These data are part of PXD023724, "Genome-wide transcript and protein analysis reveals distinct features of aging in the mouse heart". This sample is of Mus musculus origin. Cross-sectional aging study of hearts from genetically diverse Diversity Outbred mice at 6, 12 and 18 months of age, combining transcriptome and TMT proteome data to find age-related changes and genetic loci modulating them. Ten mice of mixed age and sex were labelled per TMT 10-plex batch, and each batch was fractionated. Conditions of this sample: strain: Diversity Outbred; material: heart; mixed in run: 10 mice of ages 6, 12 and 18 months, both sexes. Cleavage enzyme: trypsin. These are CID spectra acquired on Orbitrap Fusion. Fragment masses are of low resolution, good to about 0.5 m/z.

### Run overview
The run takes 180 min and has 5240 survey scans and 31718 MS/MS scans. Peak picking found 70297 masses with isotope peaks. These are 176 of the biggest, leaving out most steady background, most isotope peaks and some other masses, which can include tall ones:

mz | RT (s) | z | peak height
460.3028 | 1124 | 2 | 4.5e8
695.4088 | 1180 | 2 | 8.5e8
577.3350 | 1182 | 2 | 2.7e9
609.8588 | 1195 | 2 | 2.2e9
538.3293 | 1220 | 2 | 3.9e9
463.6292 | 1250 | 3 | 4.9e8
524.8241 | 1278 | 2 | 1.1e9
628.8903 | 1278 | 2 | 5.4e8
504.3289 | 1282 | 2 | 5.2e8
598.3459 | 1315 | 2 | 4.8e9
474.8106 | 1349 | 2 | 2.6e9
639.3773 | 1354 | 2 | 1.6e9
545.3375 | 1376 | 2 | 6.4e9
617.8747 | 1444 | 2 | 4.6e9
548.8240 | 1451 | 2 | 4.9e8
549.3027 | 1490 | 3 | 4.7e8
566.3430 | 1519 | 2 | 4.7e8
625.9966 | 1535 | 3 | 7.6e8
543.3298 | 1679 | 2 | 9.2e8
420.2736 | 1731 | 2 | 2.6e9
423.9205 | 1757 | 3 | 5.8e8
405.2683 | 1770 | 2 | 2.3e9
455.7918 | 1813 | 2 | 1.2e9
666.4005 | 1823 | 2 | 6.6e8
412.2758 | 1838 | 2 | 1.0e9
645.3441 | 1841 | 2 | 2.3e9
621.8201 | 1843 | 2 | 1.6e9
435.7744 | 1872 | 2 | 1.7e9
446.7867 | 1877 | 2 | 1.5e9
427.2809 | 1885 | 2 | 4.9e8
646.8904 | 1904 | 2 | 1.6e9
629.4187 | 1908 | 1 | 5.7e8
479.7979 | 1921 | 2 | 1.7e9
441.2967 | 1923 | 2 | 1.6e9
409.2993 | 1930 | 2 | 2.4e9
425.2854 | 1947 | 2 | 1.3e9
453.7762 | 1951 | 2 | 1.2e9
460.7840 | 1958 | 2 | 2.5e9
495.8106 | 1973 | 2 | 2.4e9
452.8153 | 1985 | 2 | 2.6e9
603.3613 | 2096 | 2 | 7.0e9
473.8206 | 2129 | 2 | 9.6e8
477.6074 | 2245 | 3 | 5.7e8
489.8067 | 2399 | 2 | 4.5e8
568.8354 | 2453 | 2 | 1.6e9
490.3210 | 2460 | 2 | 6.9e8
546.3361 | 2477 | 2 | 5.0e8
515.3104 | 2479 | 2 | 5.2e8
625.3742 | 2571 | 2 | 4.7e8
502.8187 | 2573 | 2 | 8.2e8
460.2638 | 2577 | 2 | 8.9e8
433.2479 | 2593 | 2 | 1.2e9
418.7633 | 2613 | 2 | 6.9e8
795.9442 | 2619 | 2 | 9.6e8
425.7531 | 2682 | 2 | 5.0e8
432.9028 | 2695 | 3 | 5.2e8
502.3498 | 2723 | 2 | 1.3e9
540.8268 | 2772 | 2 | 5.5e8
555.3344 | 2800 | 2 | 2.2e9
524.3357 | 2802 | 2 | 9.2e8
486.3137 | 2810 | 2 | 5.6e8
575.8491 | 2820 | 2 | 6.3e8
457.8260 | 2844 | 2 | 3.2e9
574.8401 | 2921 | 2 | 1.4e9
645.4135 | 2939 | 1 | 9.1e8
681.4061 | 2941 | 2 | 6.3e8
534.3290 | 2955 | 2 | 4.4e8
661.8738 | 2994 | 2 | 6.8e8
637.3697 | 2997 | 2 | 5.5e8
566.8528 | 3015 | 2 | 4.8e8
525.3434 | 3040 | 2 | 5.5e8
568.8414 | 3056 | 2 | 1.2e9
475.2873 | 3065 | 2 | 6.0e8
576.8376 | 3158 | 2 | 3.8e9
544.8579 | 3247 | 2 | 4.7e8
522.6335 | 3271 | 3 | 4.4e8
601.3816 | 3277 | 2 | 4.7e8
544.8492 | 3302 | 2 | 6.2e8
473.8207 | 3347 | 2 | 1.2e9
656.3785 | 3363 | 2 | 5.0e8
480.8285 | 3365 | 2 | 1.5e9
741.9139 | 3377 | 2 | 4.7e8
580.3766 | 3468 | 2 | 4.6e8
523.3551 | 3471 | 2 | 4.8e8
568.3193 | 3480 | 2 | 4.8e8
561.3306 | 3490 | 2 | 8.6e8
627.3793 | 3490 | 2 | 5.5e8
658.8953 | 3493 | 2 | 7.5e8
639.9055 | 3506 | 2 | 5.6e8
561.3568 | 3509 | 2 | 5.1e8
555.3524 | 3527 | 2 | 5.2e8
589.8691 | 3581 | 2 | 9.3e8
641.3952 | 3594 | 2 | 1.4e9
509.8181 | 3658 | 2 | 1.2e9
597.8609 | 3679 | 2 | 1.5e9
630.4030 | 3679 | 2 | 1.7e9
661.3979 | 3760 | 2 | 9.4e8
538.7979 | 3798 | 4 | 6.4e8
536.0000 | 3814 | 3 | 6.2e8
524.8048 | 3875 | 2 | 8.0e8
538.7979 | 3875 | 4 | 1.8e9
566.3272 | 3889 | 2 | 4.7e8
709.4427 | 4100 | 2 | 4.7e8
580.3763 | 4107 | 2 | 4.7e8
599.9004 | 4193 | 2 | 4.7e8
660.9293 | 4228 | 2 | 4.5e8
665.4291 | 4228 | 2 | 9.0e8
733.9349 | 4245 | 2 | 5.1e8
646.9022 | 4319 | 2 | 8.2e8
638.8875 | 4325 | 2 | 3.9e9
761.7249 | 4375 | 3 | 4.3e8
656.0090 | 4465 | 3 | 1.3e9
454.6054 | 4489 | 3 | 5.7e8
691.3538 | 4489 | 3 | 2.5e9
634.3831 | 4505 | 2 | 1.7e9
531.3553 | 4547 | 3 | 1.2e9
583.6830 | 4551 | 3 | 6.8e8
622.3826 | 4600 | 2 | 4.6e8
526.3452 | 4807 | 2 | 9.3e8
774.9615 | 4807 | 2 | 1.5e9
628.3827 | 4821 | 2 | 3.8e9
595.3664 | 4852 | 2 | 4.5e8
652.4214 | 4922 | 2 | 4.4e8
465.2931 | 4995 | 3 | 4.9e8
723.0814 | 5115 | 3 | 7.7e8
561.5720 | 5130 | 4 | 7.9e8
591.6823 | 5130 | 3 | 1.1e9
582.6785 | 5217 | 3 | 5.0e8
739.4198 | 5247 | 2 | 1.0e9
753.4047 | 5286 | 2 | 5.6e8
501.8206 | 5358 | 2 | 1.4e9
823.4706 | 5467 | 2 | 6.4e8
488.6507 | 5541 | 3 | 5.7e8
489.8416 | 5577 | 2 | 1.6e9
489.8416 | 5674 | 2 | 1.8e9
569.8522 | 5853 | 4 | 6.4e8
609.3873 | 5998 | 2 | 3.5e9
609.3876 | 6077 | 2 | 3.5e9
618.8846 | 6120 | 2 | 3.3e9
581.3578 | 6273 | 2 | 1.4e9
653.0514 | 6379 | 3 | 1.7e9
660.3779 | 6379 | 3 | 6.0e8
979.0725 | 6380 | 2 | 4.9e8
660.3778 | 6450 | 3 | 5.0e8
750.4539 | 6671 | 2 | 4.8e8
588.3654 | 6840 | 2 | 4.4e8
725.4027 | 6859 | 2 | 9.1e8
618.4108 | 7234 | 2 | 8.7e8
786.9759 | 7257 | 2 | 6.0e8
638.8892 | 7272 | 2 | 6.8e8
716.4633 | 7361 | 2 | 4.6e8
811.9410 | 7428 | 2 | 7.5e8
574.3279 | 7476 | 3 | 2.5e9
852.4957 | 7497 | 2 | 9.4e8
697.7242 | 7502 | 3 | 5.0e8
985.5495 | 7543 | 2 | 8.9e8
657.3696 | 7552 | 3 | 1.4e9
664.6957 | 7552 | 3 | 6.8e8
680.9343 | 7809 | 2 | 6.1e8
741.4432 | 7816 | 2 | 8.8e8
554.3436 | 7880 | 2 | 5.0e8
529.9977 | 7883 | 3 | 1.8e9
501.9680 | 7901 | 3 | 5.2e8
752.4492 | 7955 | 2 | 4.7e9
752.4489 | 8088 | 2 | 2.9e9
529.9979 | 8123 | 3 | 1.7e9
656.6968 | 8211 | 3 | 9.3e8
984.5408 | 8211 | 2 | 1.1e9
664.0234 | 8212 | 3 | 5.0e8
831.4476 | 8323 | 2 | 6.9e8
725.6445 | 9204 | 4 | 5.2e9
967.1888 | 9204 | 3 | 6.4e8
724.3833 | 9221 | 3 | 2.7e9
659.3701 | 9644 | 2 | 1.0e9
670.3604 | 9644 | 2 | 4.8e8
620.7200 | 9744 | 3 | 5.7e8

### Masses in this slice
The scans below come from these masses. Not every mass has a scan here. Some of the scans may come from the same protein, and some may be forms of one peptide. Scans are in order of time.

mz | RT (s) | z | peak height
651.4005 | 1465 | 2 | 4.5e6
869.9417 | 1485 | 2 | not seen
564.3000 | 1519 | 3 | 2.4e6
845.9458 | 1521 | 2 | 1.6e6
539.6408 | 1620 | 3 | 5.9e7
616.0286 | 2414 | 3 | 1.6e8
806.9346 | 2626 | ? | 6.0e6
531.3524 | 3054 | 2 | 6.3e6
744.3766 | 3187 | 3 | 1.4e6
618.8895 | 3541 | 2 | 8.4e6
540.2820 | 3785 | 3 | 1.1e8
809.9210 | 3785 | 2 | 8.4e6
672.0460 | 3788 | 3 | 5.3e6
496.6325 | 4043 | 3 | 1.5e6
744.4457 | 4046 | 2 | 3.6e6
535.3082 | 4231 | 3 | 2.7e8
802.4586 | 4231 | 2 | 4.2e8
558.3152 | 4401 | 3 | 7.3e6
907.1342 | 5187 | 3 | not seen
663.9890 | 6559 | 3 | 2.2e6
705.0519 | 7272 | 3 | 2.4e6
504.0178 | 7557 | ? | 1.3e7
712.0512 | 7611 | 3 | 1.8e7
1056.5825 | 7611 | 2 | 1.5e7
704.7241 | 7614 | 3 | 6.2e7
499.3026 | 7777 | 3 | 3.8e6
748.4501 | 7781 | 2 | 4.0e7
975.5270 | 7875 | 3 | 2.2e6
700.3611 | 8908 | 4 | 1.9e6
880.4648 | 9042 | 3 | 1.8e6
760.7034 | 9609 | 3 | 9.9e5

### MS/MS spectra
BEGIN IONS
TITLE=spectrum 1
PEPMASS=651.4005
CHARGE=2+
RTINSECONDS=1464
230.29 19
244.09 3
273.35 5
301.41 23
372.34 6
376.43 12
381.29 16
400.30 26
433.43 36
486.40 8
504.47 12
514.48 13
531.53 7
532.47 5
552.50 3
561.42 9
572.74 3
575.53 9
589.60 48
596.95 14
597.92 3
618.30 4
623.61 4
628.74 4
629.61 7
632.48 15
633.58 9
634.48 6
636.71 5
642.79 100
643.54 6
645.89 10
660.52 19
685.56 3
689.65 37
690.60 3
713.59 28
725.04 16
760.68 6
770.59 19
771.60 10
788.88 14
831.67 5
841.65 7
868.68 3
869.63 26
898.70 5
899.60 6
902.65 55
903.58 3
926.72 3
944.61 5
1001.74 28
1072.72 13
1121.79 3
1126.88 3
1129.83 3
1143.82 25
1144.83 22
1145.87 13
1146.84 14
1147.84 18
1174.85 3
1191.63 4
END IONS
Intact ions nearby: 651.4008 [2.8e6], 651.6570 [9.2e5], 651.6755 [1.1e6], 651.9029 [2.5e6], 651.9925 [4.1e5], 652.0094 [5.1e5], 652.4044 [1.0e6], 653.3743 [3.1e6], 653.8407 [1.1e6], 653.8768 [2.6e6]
Best match: [TMT6plex]-AVNQAGVGK[TMT6plex]
Estimated probability: 99%
Peak annotations: 273.35 a1+, 301.41 b1+, 372.34 a2+, 376.43 y1+, 400.30 b2+, 433.43 y2+, 486.40 a3+, 514.48 b3+, 532.47 y3+, 589.60 y4+, 642.79 parent-H2O++, 643.54 y5-NH3+, 660.52 y5+, 685.56 a5+, 713.59 b5+, 770.59 b6+, 841.65 a7+, 869.63 b7+, 898.70 a8+, 902.65 y7+, 903.58 y7+ M+1, 926.72 b8+, 1001.74 y8+

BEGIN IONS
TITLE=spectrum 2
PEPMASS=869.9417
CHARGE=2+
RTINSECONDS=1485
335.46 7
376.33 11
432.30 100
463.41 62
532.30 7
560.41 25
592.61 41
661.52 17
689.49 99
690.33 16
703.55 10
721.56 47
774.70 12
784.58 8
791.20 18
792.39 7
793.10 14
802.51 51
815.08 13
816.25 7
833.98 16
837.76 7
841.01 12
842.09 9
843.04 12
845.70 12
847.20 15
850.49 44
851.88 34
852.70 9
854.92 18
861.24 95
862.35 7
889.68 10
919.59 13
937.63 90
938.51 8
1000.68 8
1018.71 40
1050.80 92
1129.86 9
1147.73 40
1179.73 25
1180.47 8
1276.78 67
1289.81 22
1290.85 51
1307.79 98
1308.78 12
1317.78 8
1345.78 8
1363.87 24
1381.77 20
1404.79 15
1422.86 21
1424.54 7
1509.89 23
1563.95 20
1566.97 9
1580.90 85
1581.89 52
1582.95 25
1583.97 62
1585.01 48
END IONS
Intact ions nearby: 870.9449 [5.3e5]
Best match: [TMT6plex]-SDQELSEEESK[TMT6plex]
Estimated probability: 99%
Peak annotations: 376.33 y1+, 432.30 b2+, 463.41 y2+, 532.30 a3+, 560.41 b3+, 592.61 y3+, 661.52 a4+, 689.49 b4+, 690.33 b4+ M+1, 703.55 y4-H2O+, 721.56 y4+, 784.58 b5-H2O+, 802.51 b5+, 850.49 y5+, 861.24 parent-H2O++, 889.68 b6+, 919.59 y6-H2O+, 937.63 y6+, 938.51 y6+ M+1, 1000.68 b7-H2O+, 1018.71 b7+, 1050.80 y7+, 1147.73 b8+, 1179.73 y8+, 1276.78 b9+, 1289.81 y9-H2O+, 1307.79 y9+, 1308.78 y9+ M+1, 1345.78 b10-H2O+, 1363.87 b10+, 1404.79 y10-H2O+, 1422.86 y10+

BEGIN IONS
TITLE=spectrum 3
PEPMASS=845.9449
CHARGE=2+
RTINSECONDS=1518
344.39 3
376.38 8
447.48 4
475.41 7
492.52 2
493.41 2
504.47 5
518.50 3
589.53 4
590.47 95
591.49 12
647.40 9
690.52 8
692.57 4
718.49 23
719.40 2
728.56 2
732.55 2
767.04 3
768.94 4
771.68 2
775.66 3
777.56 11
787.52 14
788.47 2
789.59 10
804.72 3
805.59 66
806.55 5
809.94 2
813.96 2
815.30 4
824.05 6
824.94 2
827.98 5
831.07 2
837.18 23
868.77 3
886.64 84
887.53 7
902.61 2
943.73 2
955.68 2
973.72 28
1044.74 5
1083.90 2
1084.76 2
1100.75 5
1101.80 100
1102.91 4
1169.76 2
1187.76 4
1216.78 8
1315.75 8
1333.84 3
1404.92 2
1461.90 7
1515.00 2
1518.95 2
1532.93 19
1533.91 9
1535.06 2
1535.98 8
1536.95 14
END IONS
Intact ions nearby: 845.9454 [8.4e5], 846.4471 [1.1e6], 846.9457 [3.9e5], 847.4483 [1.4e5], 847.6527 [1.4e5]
Best match: [TMT6plex]-GGMN[Deamidated]GASPPTSQK[TMT6plex]
Estimated probability: 98%
Peak annotations: 344.39 b2+, 376.38 y1+, 447.48 a3+, 475.41 b3+, 504.47 y2+, 590.47 b4+, 591.49 y3+, 647.40 b5+, 690.52 a6+, 692.57 y4+, 718.49 b6+, 719.40 b6+ M+1, 777.56 a7+, 787.52 b7-H2O+, 789.59 y5+, 805.59 b7+, 806.55 b7+ M+1, 837.18 parent-H2O++, 868.77 y6-H2O+, 886.64 y6+, 887.53 y6+ M+1, 902.61 b8+, 955.68 y7-H2O+, 973.72 y7+, 1044.74 y8+, 1100.75 b10+, 1101.80 y9+, 1102.91 y9+ M+1, 1187.76 b11+, 1216.78 y10+, 1315.75 b12+, 1404.92 y12+

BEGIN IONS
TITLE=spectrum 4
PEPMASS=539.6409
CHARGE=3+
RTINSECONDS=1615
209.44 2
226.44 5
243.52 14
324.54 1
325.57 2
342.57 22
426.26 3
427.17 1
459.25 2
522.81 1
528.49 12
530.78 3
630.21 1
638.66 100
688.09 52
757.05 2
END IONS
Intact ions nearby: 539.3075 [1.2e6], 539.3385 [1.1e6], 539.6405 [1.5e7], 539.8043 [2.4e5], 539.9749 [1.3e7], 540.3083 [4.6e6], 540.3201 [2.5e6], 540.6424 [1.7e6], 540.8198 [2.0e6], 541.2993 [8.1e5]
Best match: NQVPINVHANPGK[TMT6plex]
Estimated probability: 75%
Peak annotations: 226.44 b2-NH3+, 243.52 b2+, 342.57 b3+, 426.26 y10+++, 530.78 y3+, 638.66 y10++, 688.09 y11++

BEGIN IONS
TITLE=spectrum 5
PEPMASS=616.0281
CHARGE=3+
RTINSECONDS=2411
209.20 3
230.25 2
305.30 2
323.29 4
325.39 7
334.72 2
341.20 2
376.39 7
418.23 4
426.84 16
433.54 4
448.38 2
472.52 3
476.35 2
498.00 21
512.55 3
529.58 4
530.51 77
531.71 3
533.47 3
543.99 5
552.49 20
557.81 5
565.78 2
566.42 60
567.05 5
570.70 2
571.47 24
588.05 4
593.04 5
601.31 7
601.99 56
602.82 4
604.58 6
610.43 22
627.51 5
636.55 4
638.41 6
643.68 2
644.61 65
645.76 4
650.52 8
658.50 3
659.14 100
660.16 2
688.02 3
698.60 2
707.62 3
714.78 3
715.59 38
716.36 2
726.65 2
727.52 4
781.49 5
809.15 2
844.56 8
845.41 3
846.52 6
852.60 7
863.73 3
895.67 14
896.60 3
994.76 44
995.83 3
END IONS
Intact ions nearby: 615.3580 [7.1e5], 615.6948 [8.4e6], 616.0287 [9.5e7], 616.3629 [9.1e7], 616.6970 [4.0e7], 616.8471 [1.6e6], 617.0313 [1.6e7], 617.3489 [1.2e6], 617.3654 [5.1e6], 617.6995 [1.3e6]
Best match: [TMT6plex]-NQVPINVHANPGK[TMT6plex]
Estimated probability: 99%
Peak annotations: 376.39 y1+, 426.84 y6++, 433.54 y2+, 472.52 b2+, 498.00 b7++, 530.51 y3+, 533.47 y8++, 566.42 b8++, 571.47 b3+, 601.99 b9++, 610.43 parent-H2O+++, 627.51 y4-NH3+, 638.41 y10++, 644.61 y4+, 645.76 y4+ M+1, 659.14 b10++, 688.02 y11++, 707.62 b11++, 715.59 y5+, 852.60 y6+, 895.67 b6+, 896.60 b6+ M+1, 994.76 b7+, 995.83 b7+ M+1

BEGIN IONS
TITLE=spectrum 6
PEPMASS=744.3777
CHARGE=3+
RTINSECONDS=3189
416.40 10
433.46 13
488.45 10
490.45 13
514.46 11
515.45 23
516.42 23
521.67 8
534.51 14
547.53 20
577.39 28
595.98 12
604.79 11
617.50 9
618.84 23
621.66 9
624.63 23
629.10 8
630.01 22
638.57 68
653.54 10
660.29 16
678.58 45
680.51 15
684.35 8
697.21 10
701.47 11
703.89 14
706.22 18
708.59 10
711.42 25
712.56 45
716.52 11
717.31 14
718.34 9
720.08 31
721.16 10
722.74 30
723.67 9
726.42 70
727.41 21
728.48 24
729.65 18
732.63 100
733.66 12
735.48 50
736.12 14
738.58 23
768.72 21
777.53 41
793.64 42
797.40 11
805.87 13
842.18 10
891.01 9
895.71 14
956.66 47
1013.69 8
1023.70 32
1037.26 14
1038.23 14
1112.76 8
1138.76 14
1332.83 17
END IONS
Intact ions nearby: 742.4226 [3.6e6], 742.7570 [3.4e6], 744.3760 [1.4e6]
Best match: [TMT6plex]-IFYNQQN[Deamidated]HYDGSTGK[TMT6plex]
Estimated probability: 85%
Next best: [TMT6plex]-IFYN[Deamidated]QQNHYDGSTGK[TMT6plex], 10%
Peak annotations (first sequence): 416.40 y2-NH3+, 433.46 y2+, 490.45 b2+, 516.42 y3-H2O+, 534.51 y3+, 547.53 y8++, 621.66 y4+, 638.57 b8++, 653.54 b3+, 678.58 y5+, 720.08 b9++, 738.58 parent-H2O+++, 768.72 b10-H2O++, 777.53 b10++, 793.64 y6+, 805.87 b11++, 895.71 b5+, 956.66 y7+, 1023.70 b6+, 1138.76 b7+

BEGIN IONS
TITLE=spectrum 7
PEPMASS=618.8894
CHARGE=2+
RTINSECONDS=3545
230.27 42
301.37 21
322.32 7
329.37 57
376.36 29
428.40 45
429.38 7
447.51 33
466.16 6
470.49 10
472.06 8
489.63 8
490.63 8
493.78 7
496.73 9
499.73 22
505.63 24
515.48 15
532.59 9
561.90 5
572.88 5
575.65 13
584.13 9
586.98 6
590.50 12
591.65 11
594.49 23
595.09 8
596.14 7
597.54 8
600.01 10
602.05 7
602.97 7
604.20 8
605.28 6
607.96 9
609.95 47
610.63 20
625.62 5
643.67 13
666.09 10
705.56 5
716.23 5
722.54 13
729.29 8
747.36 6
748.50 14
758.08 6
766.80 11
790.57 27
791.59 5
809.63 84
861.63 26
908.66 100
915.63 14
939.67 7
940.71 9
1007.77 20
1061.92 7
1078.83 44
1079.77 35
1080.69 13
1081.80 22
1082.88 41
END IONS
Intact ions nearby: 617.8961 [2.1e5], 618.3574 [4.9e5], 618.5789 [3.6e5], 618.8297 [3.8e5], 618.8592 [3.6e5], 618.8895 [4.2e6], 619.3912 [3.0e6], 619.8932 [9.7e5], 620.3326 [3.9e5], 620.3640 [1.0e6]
Best match: [TMT6plex]-VVSQFAK[TMT6plex]
Estimated probability: 99%
Peak annotations: 301.37 a1+, 329.37 b1+, 376.36 y1+, 428.40 b2+, 447.51 y2+, 515.48 b3+, 594.49 y3+, 609.95 parent-H2O++, 625.62 b4-H2O+, 705.56 y4-NH3+, 722.54 y4+, 790.57 b5+, 809.63 y5+, 861.63 b6+, 908.66 y6+

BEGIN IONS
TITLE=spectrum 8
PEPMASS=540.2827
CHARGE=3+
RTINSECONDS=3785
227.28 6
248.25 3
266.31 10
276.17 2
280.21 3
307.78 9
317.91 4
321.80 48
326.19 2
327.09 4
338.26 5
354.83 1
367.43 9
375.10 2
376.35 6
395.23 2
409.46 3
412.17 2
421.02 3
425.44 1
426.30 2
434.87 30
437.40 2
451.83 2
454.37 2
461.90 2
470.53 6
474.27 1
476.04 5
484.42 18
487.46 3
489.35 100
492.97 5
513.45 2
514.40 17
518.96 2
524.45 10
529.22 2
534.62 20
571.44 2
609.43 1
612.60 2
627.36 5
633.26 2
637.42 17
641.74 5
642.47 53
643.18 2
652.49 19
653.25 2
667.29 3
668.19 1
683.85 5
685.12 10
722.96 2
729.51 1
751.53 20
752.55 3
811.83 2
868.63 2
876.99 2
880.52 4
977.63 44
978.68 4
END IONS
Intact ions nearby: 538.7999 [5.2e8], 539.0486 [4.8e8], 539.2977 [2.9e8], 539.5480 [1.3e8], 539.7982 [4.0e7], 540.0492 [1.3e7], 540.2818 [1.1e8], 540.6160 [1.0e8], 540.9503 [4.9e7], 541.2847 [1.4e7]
Best match: [TMT6plex]-HFQPEVQWYR
Estimated probability: 99%
Peak annotations: 321.80 b3++, 338.26 y2+, 367.43 b1+, 376.35 y5++, 434.87 b5++, 484.42 b6++, 489.35 y7++, 514.40 b2+, 524.45 y3+, 534.62 parent-H2O+++, 642.47 b3+, 652.49 y4+, 722.96 b9++, 751.53 y5+, 752.55 y5+ M+1, 880.52 y6+, 977.63 y7+, 978.68 y7+ M+1

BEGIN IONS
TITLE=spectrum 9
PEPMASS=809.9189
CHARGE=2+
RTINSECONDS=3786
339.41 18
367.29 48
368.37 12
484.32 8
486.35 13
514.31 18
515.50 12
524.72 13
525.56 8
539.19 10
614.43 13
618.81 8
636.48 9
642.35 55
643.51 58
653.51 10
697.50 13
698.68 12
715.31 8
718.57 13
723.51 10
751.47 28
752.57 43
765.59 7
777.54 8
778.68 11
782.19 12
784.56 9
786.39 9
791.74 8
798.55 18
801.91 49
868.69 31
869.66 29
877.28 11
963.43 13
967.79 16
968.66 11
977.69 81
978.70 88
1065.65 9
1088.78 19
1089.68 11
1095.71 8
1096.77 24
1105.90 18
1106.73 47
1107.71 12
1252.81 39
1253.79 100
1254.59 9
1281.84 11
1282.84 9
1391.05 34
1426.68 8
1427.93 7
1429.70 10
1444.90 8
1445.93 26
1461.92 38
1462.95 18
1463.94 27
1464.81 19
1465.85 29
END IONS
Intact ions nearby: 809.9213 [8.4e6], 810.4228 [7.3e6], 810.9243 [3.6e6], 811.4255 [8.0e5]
The same neutral mass as scan 8, in a different charge state and at about the same time. Shared peaks include scan 8's b1+, b2+, b3+, b6++, y5+ and y7+.
Best match: [TMT6plex]-HFQPEVQWYR
Estimated probability: 99%
Peak annotations: 339.41 a1+, 367.29 b1+, 368.37 b1+ M+1, 484.32 b6++, 486.35 a2+, 514.31 b2+, 614.43 a3+, 642.35 b3+, 751.47 y5+, 801.91 parent-NH3++, 868.69 b5+, 967.79 b6+, 968.66 b6+ M+1, 977.69 y7+, 1095.71 b7+, 1105.90 y8+, 1252.81 y9+, 1281.84 b8+, 1282.84 b8+ M+1, 1426.68 b9-H2O+, 1427.93 b9-NH3+, 1444.90 b9+

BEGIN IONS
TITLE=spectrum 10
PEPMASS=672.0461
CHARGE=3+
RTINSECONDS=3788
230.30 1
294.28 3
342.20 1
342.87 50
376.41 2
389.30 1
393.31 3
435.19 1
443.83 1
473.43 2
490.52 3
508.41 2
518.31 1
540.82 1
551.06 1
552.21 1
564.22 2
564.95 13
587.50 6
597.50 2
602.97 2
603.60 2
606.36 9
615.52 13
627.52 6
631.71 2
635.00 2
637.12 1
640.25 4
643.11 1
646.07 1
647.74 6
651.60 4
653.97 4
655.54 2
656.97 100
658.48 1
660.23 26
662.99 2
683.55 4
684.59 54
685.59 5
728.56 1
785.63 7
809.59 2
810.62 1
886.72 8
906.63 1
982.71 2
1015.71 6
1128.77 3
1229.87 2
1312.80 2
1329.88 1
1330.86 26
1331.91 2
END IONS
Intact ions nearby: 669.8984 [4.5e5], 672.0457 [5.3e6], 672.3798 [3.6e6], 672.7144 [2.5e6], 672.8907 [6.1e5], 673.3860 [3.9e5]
Best match: [TMT6plex]-AAVGVTGN[Deamidated]DITTPPNK[TMT6plex]
Estimated probability: 80%
Peak annotations: 294.28 y3++, 342.87 y4++, 376.41 y1+, 473.43 y2-NH3+, 490.52 y2+, 508.41 b9++, 564.95 b10++, 587.50 y3+, 606.36 b11-H2O++ or y9-H2O++, 615.52 y9++ or b11++, 627.52 b5+, 635.00 y10-H2O++, 656.97 b12-H2O++, 684.59 y4+, 886.72 y6+, 1015.71 b9+, 1128.77 b10+, 1330.86 b12+, 1331.91 b12+ M+1

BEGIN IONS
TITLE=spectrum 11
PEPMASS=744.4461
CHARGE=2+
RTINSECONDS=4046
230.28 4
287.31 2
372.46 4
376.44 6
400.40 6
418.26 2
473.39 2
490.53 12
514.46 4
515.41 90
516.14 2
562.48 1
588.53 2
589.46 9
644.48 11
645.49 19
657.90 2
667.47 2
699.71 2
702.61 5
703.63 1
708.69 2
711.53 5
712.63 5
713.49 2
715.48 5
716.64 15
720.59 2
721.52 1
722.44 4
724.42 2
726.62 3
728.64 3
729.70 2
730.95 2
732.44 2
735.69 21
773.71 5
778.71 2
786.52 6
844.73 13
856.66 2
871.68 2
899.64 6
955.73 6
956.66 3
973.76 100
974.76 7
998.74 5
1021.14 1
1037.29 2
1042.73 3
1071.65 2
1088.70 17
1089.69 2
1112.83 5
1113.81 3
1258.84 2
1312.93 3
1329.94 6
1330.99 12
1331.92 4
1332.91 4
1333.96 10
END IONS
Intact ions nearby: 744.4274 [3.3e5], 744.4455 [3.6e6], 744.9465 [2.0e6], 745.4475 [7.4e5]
Best match: [TMT6plex]-GLN[Deamidated]EAAIVNK[TMT6plex]
Estimated probability: 95%
Peak annotations: 287.31 b1+, 372.46 a2+, 376.44 y1+, 400.40 b2+, 473.39 y2-NH3+, 490.53 y2+, 515.41 b3+, 589.46 y3+, 644.48 b4+, 702.61 y4+, 703.63 y4+ M+1, 715.48 b5+, 735.69 parent-H2O++, 773.71 y5+, 786.52 b6+, 844.73 y6+, 871.68 a7+, 899.64 b7+, 955.73 y7-H2O+, 973.76 y7+, 974.76 y7+ M+1, 998.74 b8+, 1088.70 y8+, 1089.69 y8+ M+1, 1112.83 b9+, 1113.81 b9+ M+1

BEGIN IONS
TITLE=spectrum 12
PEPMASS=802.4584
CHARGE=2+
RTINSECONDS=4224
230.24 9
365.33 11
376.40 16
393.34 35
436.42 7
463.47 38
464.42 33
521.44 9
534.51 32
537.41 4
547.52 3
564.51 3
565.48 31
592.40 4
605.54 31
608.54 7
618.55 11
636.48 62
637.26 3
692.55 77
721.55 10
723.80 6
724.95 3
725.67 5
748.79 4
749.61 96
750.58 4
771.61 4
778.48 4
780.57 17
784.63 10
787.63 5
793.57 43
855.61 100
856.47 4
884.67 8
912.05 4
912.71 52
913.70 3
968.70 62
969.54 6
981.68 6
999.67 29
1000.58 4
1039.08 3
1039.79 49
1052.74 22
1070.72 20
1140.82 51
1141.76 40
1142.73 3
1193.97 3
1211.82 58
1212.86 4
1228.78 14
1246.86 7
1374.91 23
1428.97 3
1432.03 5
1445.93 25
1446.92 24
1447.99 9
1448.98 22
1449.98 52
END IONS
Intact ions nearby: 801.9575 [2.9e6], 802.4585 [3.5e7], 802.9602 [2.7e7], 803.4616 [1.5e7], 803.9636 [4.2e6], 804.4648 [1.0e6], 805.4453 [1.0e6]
Best match: [TMT6plex]-YATALYSAASK[TMT6plex]
Estimated probability: 99%
Peak annotations: 365.33 a1+, 376.40 y1+, 393.34 b1+, 436.42 a2+, 463.47 y2+, 534.51 y3+, 537.41 a3+, 547.52 b3-H2O+, 565.48 b3+, 605.54 y4+, 608.54 a4+, 618.55 b4-H2O+, 636.48 b4+, 692.55 y5+, 721.55 a5+, 749.61 b5+, 750.58 b5+ M+1, 793.57 parent-H2O++, 855.61 y6+, 856.47 y6+ M+1, 884.67 a6+, 912.71 b6+, 913.70 b6+ M+1, 968.70 y7+, 969.54 y7+ M+1, 981.68 b7-H2O+, 999.67 b7+, 1000.58 b7+ M+1, 1039.79 y8+, 1052.74 b8-H2O+, 1070.72 b8+, 1140.82 y9+, 1211.82 y10+, 1212.86 y10+ M+1, 1228.78 b10+

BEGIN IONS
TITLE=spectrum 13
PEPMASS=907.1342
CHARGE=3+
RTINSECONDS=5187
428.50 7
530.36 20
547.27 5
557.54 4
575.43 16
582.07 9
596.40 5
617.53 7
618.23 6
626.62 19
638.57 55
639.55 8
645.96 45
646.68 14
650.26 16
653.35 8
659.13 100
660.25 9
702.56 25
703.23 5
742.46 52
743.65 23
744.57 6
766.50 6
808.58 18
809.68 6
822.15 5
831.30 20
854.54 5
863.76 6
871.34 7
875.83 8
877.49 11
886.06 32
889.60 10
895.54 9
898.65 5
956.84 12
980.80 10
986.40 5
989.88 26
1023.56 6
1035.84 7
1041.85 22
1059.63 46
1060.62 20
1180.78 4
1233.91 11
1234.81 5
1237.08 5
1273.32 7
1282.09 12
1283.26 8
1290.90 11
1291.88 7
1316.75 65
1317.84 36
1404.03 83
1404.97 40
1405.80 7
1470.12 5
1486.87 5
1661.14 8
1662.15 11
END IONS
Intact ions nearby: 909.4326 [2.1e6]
Best match: [TMT6plex]-VVPLP[Oxidation]GP[Oxidation]P[Oxidation]GAAGLP[Oxidation]GSP[Oxidation]GFP[Oxidation]GPQGDR
Estimated probability: 35%
Peak annotations: 428.50 b2+, 530.36 y10++, 582.07 b10++, 617.53 b11++, 638.57 b4+, 639.55 b4+ M+1, 645.96 b12++, 659.13 y13++, 702.56 b13++, 742.46 y7+, 743.65 y7+ M+1, 808.58 b6+, 809.68 b6+ M+1, 822.15 b16-H2O++, 831.30 b16++, 889.60 y8+, 956.84 y20++, 980.80 b19-H2O++, 989.88 b19++, 1041.85 y22++, 1059.63 y10+, 1060.62 y10+ M+1, 1233.91 b11+, 1234.81 b11+ M+1, 1273.32 b25++, 1290.90 b12+, 1291.88 b12+ M+1, 1316.75 y13+, 1317.84 y13+ M+1, 1404.03 b13+, 1404.97 b13+ M+1, 1486.87 y15+, 1661.14 b16+

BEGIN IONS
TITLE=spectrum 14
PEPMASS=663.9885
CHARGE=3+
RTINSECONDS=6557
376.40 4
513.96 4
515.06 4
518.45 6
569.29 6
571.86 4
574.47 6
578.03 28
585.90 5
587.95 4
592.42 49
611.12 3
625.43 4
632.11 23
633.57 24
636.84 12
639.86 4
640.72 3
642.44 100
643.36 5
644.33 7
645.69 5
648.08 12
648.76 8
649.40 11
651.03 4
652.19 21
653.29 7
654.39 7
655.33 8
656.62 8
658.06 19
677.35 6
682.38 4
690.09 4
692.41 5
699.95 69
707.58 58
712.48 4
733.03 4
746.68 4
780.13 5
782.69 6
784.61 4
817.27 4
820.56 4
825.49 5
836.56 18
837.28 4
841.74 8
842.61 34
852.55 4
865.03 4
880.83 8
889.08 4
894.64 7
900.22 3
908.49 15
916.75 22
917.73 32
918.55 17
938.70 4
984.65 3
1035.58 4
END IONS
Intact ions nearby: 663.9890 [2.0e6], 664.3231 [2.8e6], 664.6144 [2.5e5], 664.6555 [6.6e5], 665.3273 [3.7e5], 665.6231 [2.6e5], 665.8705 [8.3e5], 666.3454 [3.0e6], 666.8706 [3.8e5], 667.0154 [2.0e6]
Best match: [TMT6plex]-GFGTDEQAIIDC[Carbamidomethyl]LGSR with a sodium ion in place of a proton (+21.982 Da) (unlocalised)
Estimated probability: 40%
Peak annotations: 513.96 y9++, 578.03 y10++, 592.42 y5+ or b4+, 633.57 y11-H2O++, 642.44 y11++, 658.06 parent-H2O+++, 699.95 y12++ or b11++, 707.58 b5+, 825.49 y7-NH3+, 836.56 b6+, 842.61 y7+, 852.55 y15++, 908.49 b15++, 1035.58 b8+

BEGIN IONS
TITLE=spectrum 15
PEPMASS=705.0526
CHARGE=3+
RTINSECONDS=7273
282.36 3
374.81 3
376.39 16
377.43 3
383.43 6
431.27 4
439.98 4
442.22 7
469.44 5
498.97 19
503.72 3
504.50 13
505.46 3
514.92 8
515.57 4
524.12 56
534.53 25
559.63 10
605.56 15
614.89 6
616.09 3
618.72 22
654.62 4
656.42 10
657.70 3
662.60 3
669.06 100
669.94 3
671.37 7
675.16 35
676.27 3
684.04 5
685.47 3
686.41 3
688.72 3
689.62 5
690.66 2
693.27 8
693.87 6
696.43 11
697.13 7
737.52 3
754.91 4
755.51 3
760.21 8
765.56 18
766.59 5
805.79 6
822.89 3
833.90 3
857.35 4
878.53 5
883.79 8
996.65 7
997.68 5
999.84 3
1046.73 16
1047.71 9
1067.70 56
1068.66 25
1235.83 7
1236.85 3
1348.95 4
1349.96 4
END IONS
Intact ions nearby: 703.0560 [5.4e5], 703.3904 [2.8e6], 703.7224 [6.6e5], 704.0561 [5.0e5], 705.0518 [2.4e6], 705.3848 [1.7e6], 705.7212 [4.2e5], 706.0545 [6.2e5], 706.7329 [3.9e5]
Best match: [TMT6plex]-YVN[Deamidated]EFLAPALC[Carbamidomethyl]TQK[TMT6plex]
Estimated probability: 90%
Peak annotations: 376.39 y1+, 377.43 y1+ M+1, 383.43 y4++, 439.98 y5++, 498.97 b6++, 504.50 y2+, 505.46 y2+ M+1, 524.12 y7++, 534.53 b7++, 559.63 y8++, 605.56 y3+, 618.72 b9++, 675.16 b10++, 689.62 y10++, 765.56 y4+, 766.59 y4+ M+1, 996.65 b6+, 997.68 b6+ M+1, 1046.73 y7+, 1047.71 y7+ M+1, 1067.70 b7+, 1068.66 b7+ M+1, 1235.83 b9+, 1236.85 b9+ M+1, 1348.95 b10+, 1349.96 b10+ M+1

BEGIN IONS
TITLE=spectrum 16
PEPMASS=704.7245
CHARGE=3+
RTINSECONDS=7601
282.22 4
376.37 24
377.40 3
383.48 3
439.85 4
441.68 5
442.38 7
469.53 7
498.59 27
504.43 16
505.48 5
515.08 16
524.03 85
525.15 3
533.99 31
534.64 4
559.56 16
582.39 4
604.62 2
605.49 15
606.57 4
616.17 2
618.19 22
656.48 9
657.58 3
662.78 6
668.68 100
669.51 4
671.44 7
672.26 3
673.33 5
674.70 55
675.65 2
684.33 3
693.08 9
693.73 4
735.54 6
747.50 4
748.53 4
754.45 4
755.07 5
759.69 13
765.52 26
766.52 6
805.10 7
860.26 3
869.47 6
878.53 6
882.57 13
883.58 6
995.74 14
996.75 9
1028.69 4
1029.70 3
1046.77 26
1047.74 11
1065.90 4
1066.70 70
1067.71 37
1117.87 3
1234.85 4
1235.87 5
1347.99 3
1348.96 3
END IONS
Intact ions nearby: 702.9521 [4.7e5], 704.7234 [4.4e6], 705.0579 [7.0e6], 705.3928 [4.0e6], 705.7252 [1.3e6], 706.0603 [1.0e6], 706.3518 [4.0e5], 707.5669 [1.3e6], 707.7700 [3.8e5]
Against scan 15, this peptide measures about 0.98 Da lighter. Recurring here: scan 15's y2+, y3+, y4+, y4++, y5++, y7+, y7++ and y8++.
Best match: [TMT6plex]-YVNEFLAPALC[Carbamidomethyl]TQK[TMT6plex]
Estimated probability: 99%
Peak annotations: 376.37 y1+, 377.40 y1+ M+1, 383.48 y4++, 439.85 y5++, 498.59 b6++, 504.43 y2+, 505.48 y2+ M+1, 515.08 y7-H2O++, 524.03 y7++, 533.99 b7++, 559.56 y8++, 582.39 b8++, 605.49 y3+, 616.17 y9++, 618.19 b9++, 674.70 b10++, 735.54 b4+, 747.50 y4-H2O+, 765.52 y4+, 766.52 y4+ M+1, 805.10 b12++, 878.53 y5+, 882.57 b5+, 883.58 b5+ M+1, 995.74 b6+, 996.75 b6+ M+1, 1028.69 y7-H2O+, 1046.77 y7+, 1047.74 y7+ M+1, 1066.70 b7+, 1067.71 b7+ M+1, 1234.85 b9+, 1347.99 b10+

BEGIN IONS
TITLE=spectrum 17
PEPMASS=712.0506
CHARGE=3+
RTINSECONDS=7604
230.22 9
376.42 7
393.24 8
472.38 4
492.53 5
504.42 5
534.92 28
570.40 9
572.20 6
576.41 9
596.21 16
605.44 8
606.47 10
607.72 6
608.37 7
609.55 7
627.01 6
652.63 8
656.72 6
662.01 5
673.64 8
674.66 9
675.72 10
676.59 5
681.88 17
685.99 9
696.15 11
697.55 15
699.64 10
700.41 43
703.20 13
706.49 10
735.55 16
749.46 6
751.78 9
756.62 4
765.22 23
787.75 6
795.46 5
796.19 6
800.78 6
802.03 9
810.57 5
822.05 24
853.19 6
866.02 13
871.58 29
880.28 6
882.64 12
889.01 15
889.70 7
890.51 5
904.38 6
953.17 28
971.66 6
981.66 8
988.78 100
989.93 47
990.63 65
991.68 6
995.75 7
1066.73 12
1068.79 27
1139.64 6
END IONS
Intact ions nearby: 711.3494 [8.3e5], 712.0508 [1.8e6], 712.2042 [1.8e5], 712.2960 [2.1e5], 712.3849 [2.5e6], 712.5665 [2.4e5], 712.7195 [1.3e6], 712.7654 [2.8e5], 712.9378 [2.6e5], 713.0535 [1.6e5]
Best match: unassigned

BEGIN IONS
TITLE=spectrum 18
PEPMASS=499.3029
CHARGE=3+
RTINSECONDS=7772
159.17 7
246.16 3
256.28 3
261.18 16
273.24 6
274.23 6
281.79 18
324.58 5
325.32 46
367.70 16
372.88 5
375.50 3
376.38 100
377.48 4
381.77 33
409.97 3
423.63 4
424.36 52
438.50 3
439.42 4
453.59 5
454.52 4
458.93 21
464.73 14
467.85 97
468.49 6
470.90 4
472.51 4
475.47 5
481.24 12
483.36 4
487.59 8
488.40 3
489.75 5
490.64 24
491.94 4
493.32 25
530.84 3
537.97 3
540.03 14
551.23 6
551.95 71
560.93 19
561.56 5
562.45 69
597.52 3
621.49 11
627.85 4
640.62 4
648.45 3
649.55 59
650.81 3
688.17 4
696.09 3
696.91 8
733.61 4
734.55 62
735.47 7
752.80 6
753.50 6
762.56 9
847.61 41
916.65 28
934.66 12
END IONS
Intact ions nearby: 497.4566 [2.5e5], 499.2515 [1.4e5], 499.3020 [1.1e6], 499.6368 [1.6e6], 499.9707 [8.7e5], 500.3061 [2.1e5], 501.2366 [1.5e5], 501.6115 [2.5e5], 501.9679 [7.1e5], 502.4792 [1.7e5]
Best match: [TMT6plex]-DYIIISWK[TMT6plex]
Estimated probability: 99%
Peak annotations: 159.17 imm. W, 281.79 y2++, 325.32 y3++, 367.70 b4++, 376.38 y1+, 377.48 y1+ M+1, 381.77 y4++, 424.36 b5++, 438.50 y5++, 458.93 b6-H2O++, 467.85 b6++, 493.32 parent-H2O+++, 551.95 b7-H2O++, 560.93 b7++, 562.45 y2+, 621.49 b3+, 649.55 y3+, 734.55 b4+, 735.47 b4+ M+1, 762.56 y4+, 847.61 b5+, 916.65 b6-H2O+, 934.66 b6+

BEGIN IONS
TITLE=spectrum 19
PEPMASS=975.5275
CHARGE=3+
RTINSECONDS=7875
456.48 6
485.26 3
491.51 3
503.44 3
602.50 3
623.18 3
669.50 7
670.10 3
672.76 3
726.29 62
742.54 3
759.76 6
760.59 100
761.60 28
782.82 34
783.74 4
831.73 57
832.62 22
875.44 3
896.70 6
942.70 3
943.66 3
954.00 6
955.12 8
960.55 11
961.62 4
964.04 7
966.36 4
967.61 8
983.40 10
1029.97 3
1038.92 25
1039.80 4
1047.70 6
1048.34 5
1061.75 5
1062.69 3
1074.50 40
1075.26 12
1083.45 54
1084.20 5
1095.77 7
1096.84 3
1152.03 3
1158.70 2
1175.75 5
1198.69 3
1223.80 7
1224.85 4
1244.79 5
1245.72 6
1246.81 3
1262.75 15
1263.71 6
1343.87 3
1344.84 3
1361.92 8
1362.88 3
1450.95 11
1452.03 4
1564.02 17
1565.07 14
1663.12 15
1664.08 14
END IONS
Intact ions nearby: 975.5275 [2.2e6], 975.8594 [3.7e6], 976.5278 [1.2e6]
Best match: [TMT6plex]-ILPDDLAQQNLIVSNTEAPGDDK[TMT6plex]
Estimated probability: 99%
Peak annotations: 456.48 b2+, 491.51 y2+, 726.29 b11++, 742.54 y5-H2O+, 760.59 y5+, 761.60 y5+ M+1, 782.82 b12++, 831.73 y6+, 832.62 y6+ M+1, 896.70 b6+, 942.70 y7-H2O+, 960.55 y7+, 961.62 y7+ M+1, 967.61 b7+, 983.40 b16++, 1038.92 b17-H2O++, 1047.70 b17++, 1061.75 y8+, 1074.50 b18-H2O++, 1083.45 b18++, 1095.77 b8+, 1096.84 b8+ M+1, 1158.70 y9-NH3+, 1175.75 y9+, 1223.80 b9+, 1224.85 b9+ M+1, 1244.79 y10-H2O+, 1245.72 y10-NH3+, 1246.81 y10-NH3+ M+1, 1262.75 y10+, 1263.71 y10+ M+1, 1361.92 y11+, 1362.88 y11+ M+1, 1450.95 b11+, 1452.03 b11+ M+1, 1564.02 b12+, 1565.07 b12+ M+1, 1663.12 b13+, 1664.08 b13+ M+1

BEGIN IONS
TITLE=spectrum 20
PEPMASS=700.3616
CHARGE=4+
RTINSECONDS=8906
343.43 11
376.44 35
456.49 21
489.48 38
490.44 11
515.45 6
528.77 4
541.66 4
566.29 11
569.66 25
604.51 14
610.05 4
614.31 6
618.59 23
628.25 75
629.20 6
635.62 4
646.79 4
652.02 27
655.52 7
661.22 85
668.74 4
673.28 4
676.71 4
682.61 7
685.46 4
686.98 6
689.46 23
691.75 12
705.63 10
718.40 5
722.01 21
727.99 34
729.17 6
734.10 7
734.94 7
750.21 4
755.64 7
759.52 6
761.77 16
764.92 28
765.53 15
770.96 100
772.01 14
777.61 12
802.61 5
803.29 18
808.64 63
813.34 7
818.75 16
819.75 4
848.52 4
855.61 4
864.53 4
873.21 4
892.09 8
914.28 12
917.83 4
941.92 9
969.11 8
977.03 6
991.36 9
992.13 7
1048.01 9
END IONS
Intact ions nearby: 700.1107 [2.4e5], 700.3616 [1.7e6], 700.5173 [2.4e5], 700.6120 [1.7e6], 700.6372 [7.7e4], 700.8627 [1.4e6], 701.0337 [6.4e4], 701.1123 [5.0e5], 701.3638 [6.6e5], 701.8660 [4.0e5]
Best match: [TMT6plex]-GEVPC[Carbamidomethyl]TVTTASPLDDAVLSELK[TMT6plex] + a calcium ion in place of two protons (+37.947 Da) (site open)
Estimated probability: 90%
Peak annotations: 376.44 y1+, 489.48 y2+, 490.44 y2+ M+1, 515.45 b3+, 618.59 y3+, 705.63 y4+, 734.10 y11++, 777.61 y12++, 813.34 y13++, 818.75 y5+, 819.75 y5+ M+1, 848.52 b14++, 914.28 y15++, 917.83 y6+, 941.92 b16++, 991.36 b17++

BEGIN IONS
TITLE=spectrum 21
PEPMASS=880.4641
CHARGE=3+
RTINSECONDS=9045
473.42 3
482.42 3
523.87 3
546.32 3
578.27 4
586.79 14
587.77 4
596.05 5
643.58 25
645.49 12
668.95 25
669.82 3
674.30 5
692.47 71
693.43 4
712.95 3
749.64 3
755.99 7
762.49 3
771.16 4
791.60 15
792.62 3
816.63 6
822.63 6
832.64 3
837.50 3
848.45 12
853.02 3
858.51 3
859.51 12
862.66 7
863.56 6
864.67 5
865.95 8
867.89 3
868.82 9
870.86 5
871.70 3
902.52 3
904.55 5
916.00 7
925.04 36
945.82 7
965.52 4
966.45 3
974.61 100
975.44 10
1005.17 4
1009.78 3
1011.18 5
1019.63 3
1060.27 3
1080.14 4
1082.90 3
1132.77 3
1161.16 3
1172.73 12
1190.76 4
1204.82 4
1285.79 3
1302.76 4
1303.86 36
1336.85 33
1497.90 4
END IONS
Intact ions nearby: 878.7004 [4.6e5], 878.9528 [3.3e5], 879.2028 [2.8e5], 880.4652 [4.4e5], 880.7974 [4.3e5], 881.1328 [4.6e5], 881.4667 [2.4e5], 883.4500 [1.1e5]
Best match: [TMT6plex]-SLLSGEETGSLPGN[Deamidated]YLVPIYSGR
Estimated probability: 85%
Peak annotations: 482.42 y4+, 643.58 b11-H2O++, 668.95 y12++, 692.47 y6+, 693.43 y6+ M+1, 791.60 y7+, 792.62 y7+ M+1, 816.63 b6+, 859.51 b15-H2O++, 868.82 b15++, 925.04 b16++, 974.61 b17++, 1172.73 b10-H2O+, 1190.76 b10+, 1204.82 b21++, 1285.79 b11-H2O+, 1303.86 b11+, 1336.85 y12+

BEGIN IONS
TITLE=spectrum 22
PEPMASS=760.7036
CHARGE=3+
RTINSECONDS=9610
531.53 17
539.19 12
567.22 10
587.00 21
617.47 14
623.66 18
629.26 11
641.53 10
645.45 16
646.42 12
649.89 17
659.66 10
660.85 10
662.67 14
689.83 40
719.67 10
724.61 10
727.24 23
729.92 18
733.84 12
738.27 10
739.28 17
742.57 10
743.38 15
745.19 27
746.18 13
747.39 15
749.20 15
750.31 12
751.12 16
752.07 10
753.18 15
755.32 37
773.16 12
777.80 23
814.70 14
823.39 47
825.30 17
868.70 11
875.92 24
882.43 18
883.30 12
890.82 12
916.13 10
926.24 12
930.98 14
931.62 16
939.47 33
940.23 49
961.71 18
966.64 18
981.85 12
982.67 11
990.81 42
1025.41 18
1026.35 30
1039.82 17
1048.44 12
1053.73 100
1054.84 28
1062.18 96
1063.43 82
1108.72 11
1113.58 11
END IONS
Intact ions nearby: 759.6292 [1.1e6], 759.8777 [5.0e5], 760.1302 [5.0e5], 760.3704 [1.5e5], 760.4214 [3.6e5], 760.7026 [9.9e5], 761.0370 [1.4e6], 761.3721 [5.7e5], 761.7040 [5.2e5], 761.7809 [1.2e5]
Best match: [TMT6plex]-ATENDIYNFFSPLNPMR + a sodium ion in place of a proton (+21.982 Da) (site open)
Estimated probability: 75%
Peak annotations: 531.53 b3+, 587.00 b8++, 645.45 b4+, 777.80 b11++, 814.70 y7+, 939.47 b14++, 940.23 y15++, 961.71 y8+, 990.81 y16++, 1053.73 b16++, 1108.72 y9+

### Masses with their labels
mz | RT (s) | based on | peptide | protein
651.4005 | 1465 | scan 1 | [TMT6plex]-AVNQAGVGK[TMT6plex] | Myom1
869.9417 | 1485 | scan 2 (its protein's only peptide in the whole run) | [TMT6plex]-SDQELSEEESK[TMT6plex] | Sacs (rests on one peptide)
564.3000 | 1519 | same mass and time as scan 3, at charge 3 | [TMT6plex]-GGMN[Deamidated]GASPPTSQK[TMT6plex] | Myom1
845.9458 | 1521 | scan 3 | [TMT6plex]-GGMN[Deamidated]GASPPTSQK[TMT6plex] | Myom1
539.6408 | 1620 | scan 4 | NQVPINVHANPGK[TMT6plex] (uncertain) | Myom1, if the peptide is right
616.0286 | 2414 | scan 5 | [TMT6plex]-NQVPINVHANPGK[TMT6plex] | Myom1
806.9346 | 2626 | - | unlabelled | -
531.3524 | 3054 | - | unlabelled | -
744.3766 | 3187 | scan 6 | [TMT6plex]-IFYNQQN[Deamidated]HYDGSTGK[TMT6plex] (site uncertain) | Adipoq
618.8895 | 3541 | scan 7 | [TMT6plex]-VVSQFAK[TMT6plex] | Mipep
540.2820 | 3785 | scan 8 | [TMT6plex]-HFQPEVQWYR | Myom1
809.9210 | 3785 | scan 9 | [TMT6plex]-HFQPEVQWYR | Myom1
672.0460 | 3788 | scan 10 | [TMT6plex]-AAVGVTGN[Deamidated]DITTPPNK[TMT6plex] (uncertain) | Map4, if the peptide is right
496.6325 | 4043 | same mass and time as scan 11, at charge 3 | [TMT6plex]-GLN[Deamidated]EAAIVNK[TMT6plex] | Myom1
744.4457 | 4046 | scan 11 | [TMT6plex]-GLN[Deamidated]EAAIVNK[TMT6plex] | Myom1
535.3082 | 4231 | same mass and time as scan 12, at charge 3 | [TMT6plex]-YATALYSAASK[TMT6plex] | Atp5po
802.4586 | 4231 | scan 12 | [TMT6plex]-YATALYSAASK[TMT6plex] | Atp5po
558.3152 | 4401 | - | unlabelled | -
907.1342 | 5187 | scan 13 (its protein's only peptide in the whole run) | [TMT6plex]-VVPLP[Oxidation]GP[Oxidation]P[Oxidation]GAAGLP[Oxidation]GSP[Oxidation]GFP[Oxidation]GPQGDR (only a guess) | Col4a1, if the peptide is right (rests on one peptide)
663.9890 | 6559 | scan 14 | [TMT6plex]-GFGTDEQAIIDC[Carbamidomethyl]LGSR plus a sodium ion in place of a proton (+21.982 Da), site not determined (only a guess) | Anxa11, if the peptide is right
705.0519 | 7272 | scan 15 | [TMT6plex]-YVN[Deamidated]EFLAPALC[Carbamidomethyl]TQK[TMT6plex] | Eno1
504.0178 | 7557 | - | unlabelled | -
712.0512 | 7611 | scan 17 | unlabelled | -
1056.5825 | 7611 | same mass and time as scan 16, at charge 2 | [TMT6plex]-YVNEFLAPALC[Carbamidomethyl]TQK[TMT6plex] | Eno1
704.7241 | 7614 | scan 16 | [TMT6plex]-YVNEFLAPALC[Carbamidomethyl]TQK[TMT6plex] | Eno1
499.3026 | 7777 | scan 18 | [TMT6plex]-DYIIISWK[TMT6plex] | Myom1
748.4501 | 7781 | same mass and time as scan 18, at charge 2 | [TMT6plex]-DYIIISWK[TMT6plex] | Myom1
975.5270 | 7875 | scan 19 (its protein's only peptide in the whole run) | [TMT6plex]-ILPDDLAQQNLIVSNTEAPGDDK[TMT6plex] | Dsc2 (rests on one peptide)
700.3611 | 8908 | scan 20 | [TMT6plex]-GEVPC[Carbamidomethyl]TVTTASPLDDAVLSELK[TMT6plex] plus a calcium ion in place of two protons (+37.947 Da), site not determined | Atp5po
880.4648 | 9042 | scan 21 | [TMT6plex]-SLLSGEETGSLPGN[Deamidated]YLVPIYSGR | Myom1
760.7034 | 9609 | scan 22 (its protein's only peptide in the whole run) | [TMT6plex]-ATENDIYNFFSPLNPMR + a sodium ion in place of a proton (+21.982 Da) (site open) (uncertain) | Hnrnph2, if the peptide is right (rests on one peptide)

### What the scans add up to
- Scans 1, 3, 5, 8, 9, 11, 18 and 21: 7 peptides of Myomesin-1 (Myom1, Q62234). These scans cover residues 133-155, 294-306, 416-425, 504-511, 839-851, 1071-1080 and 1099-1107 of its 1667 residues. Scan 4 may belong here too.
- Scans 12 and 20: 2 peptides of ATP synthase peripheral stalk subunit OSCP, mitochondrial (Atp5po, Q9DB20). These scans cover residues 41-51 and 137-158 of its 213 residues.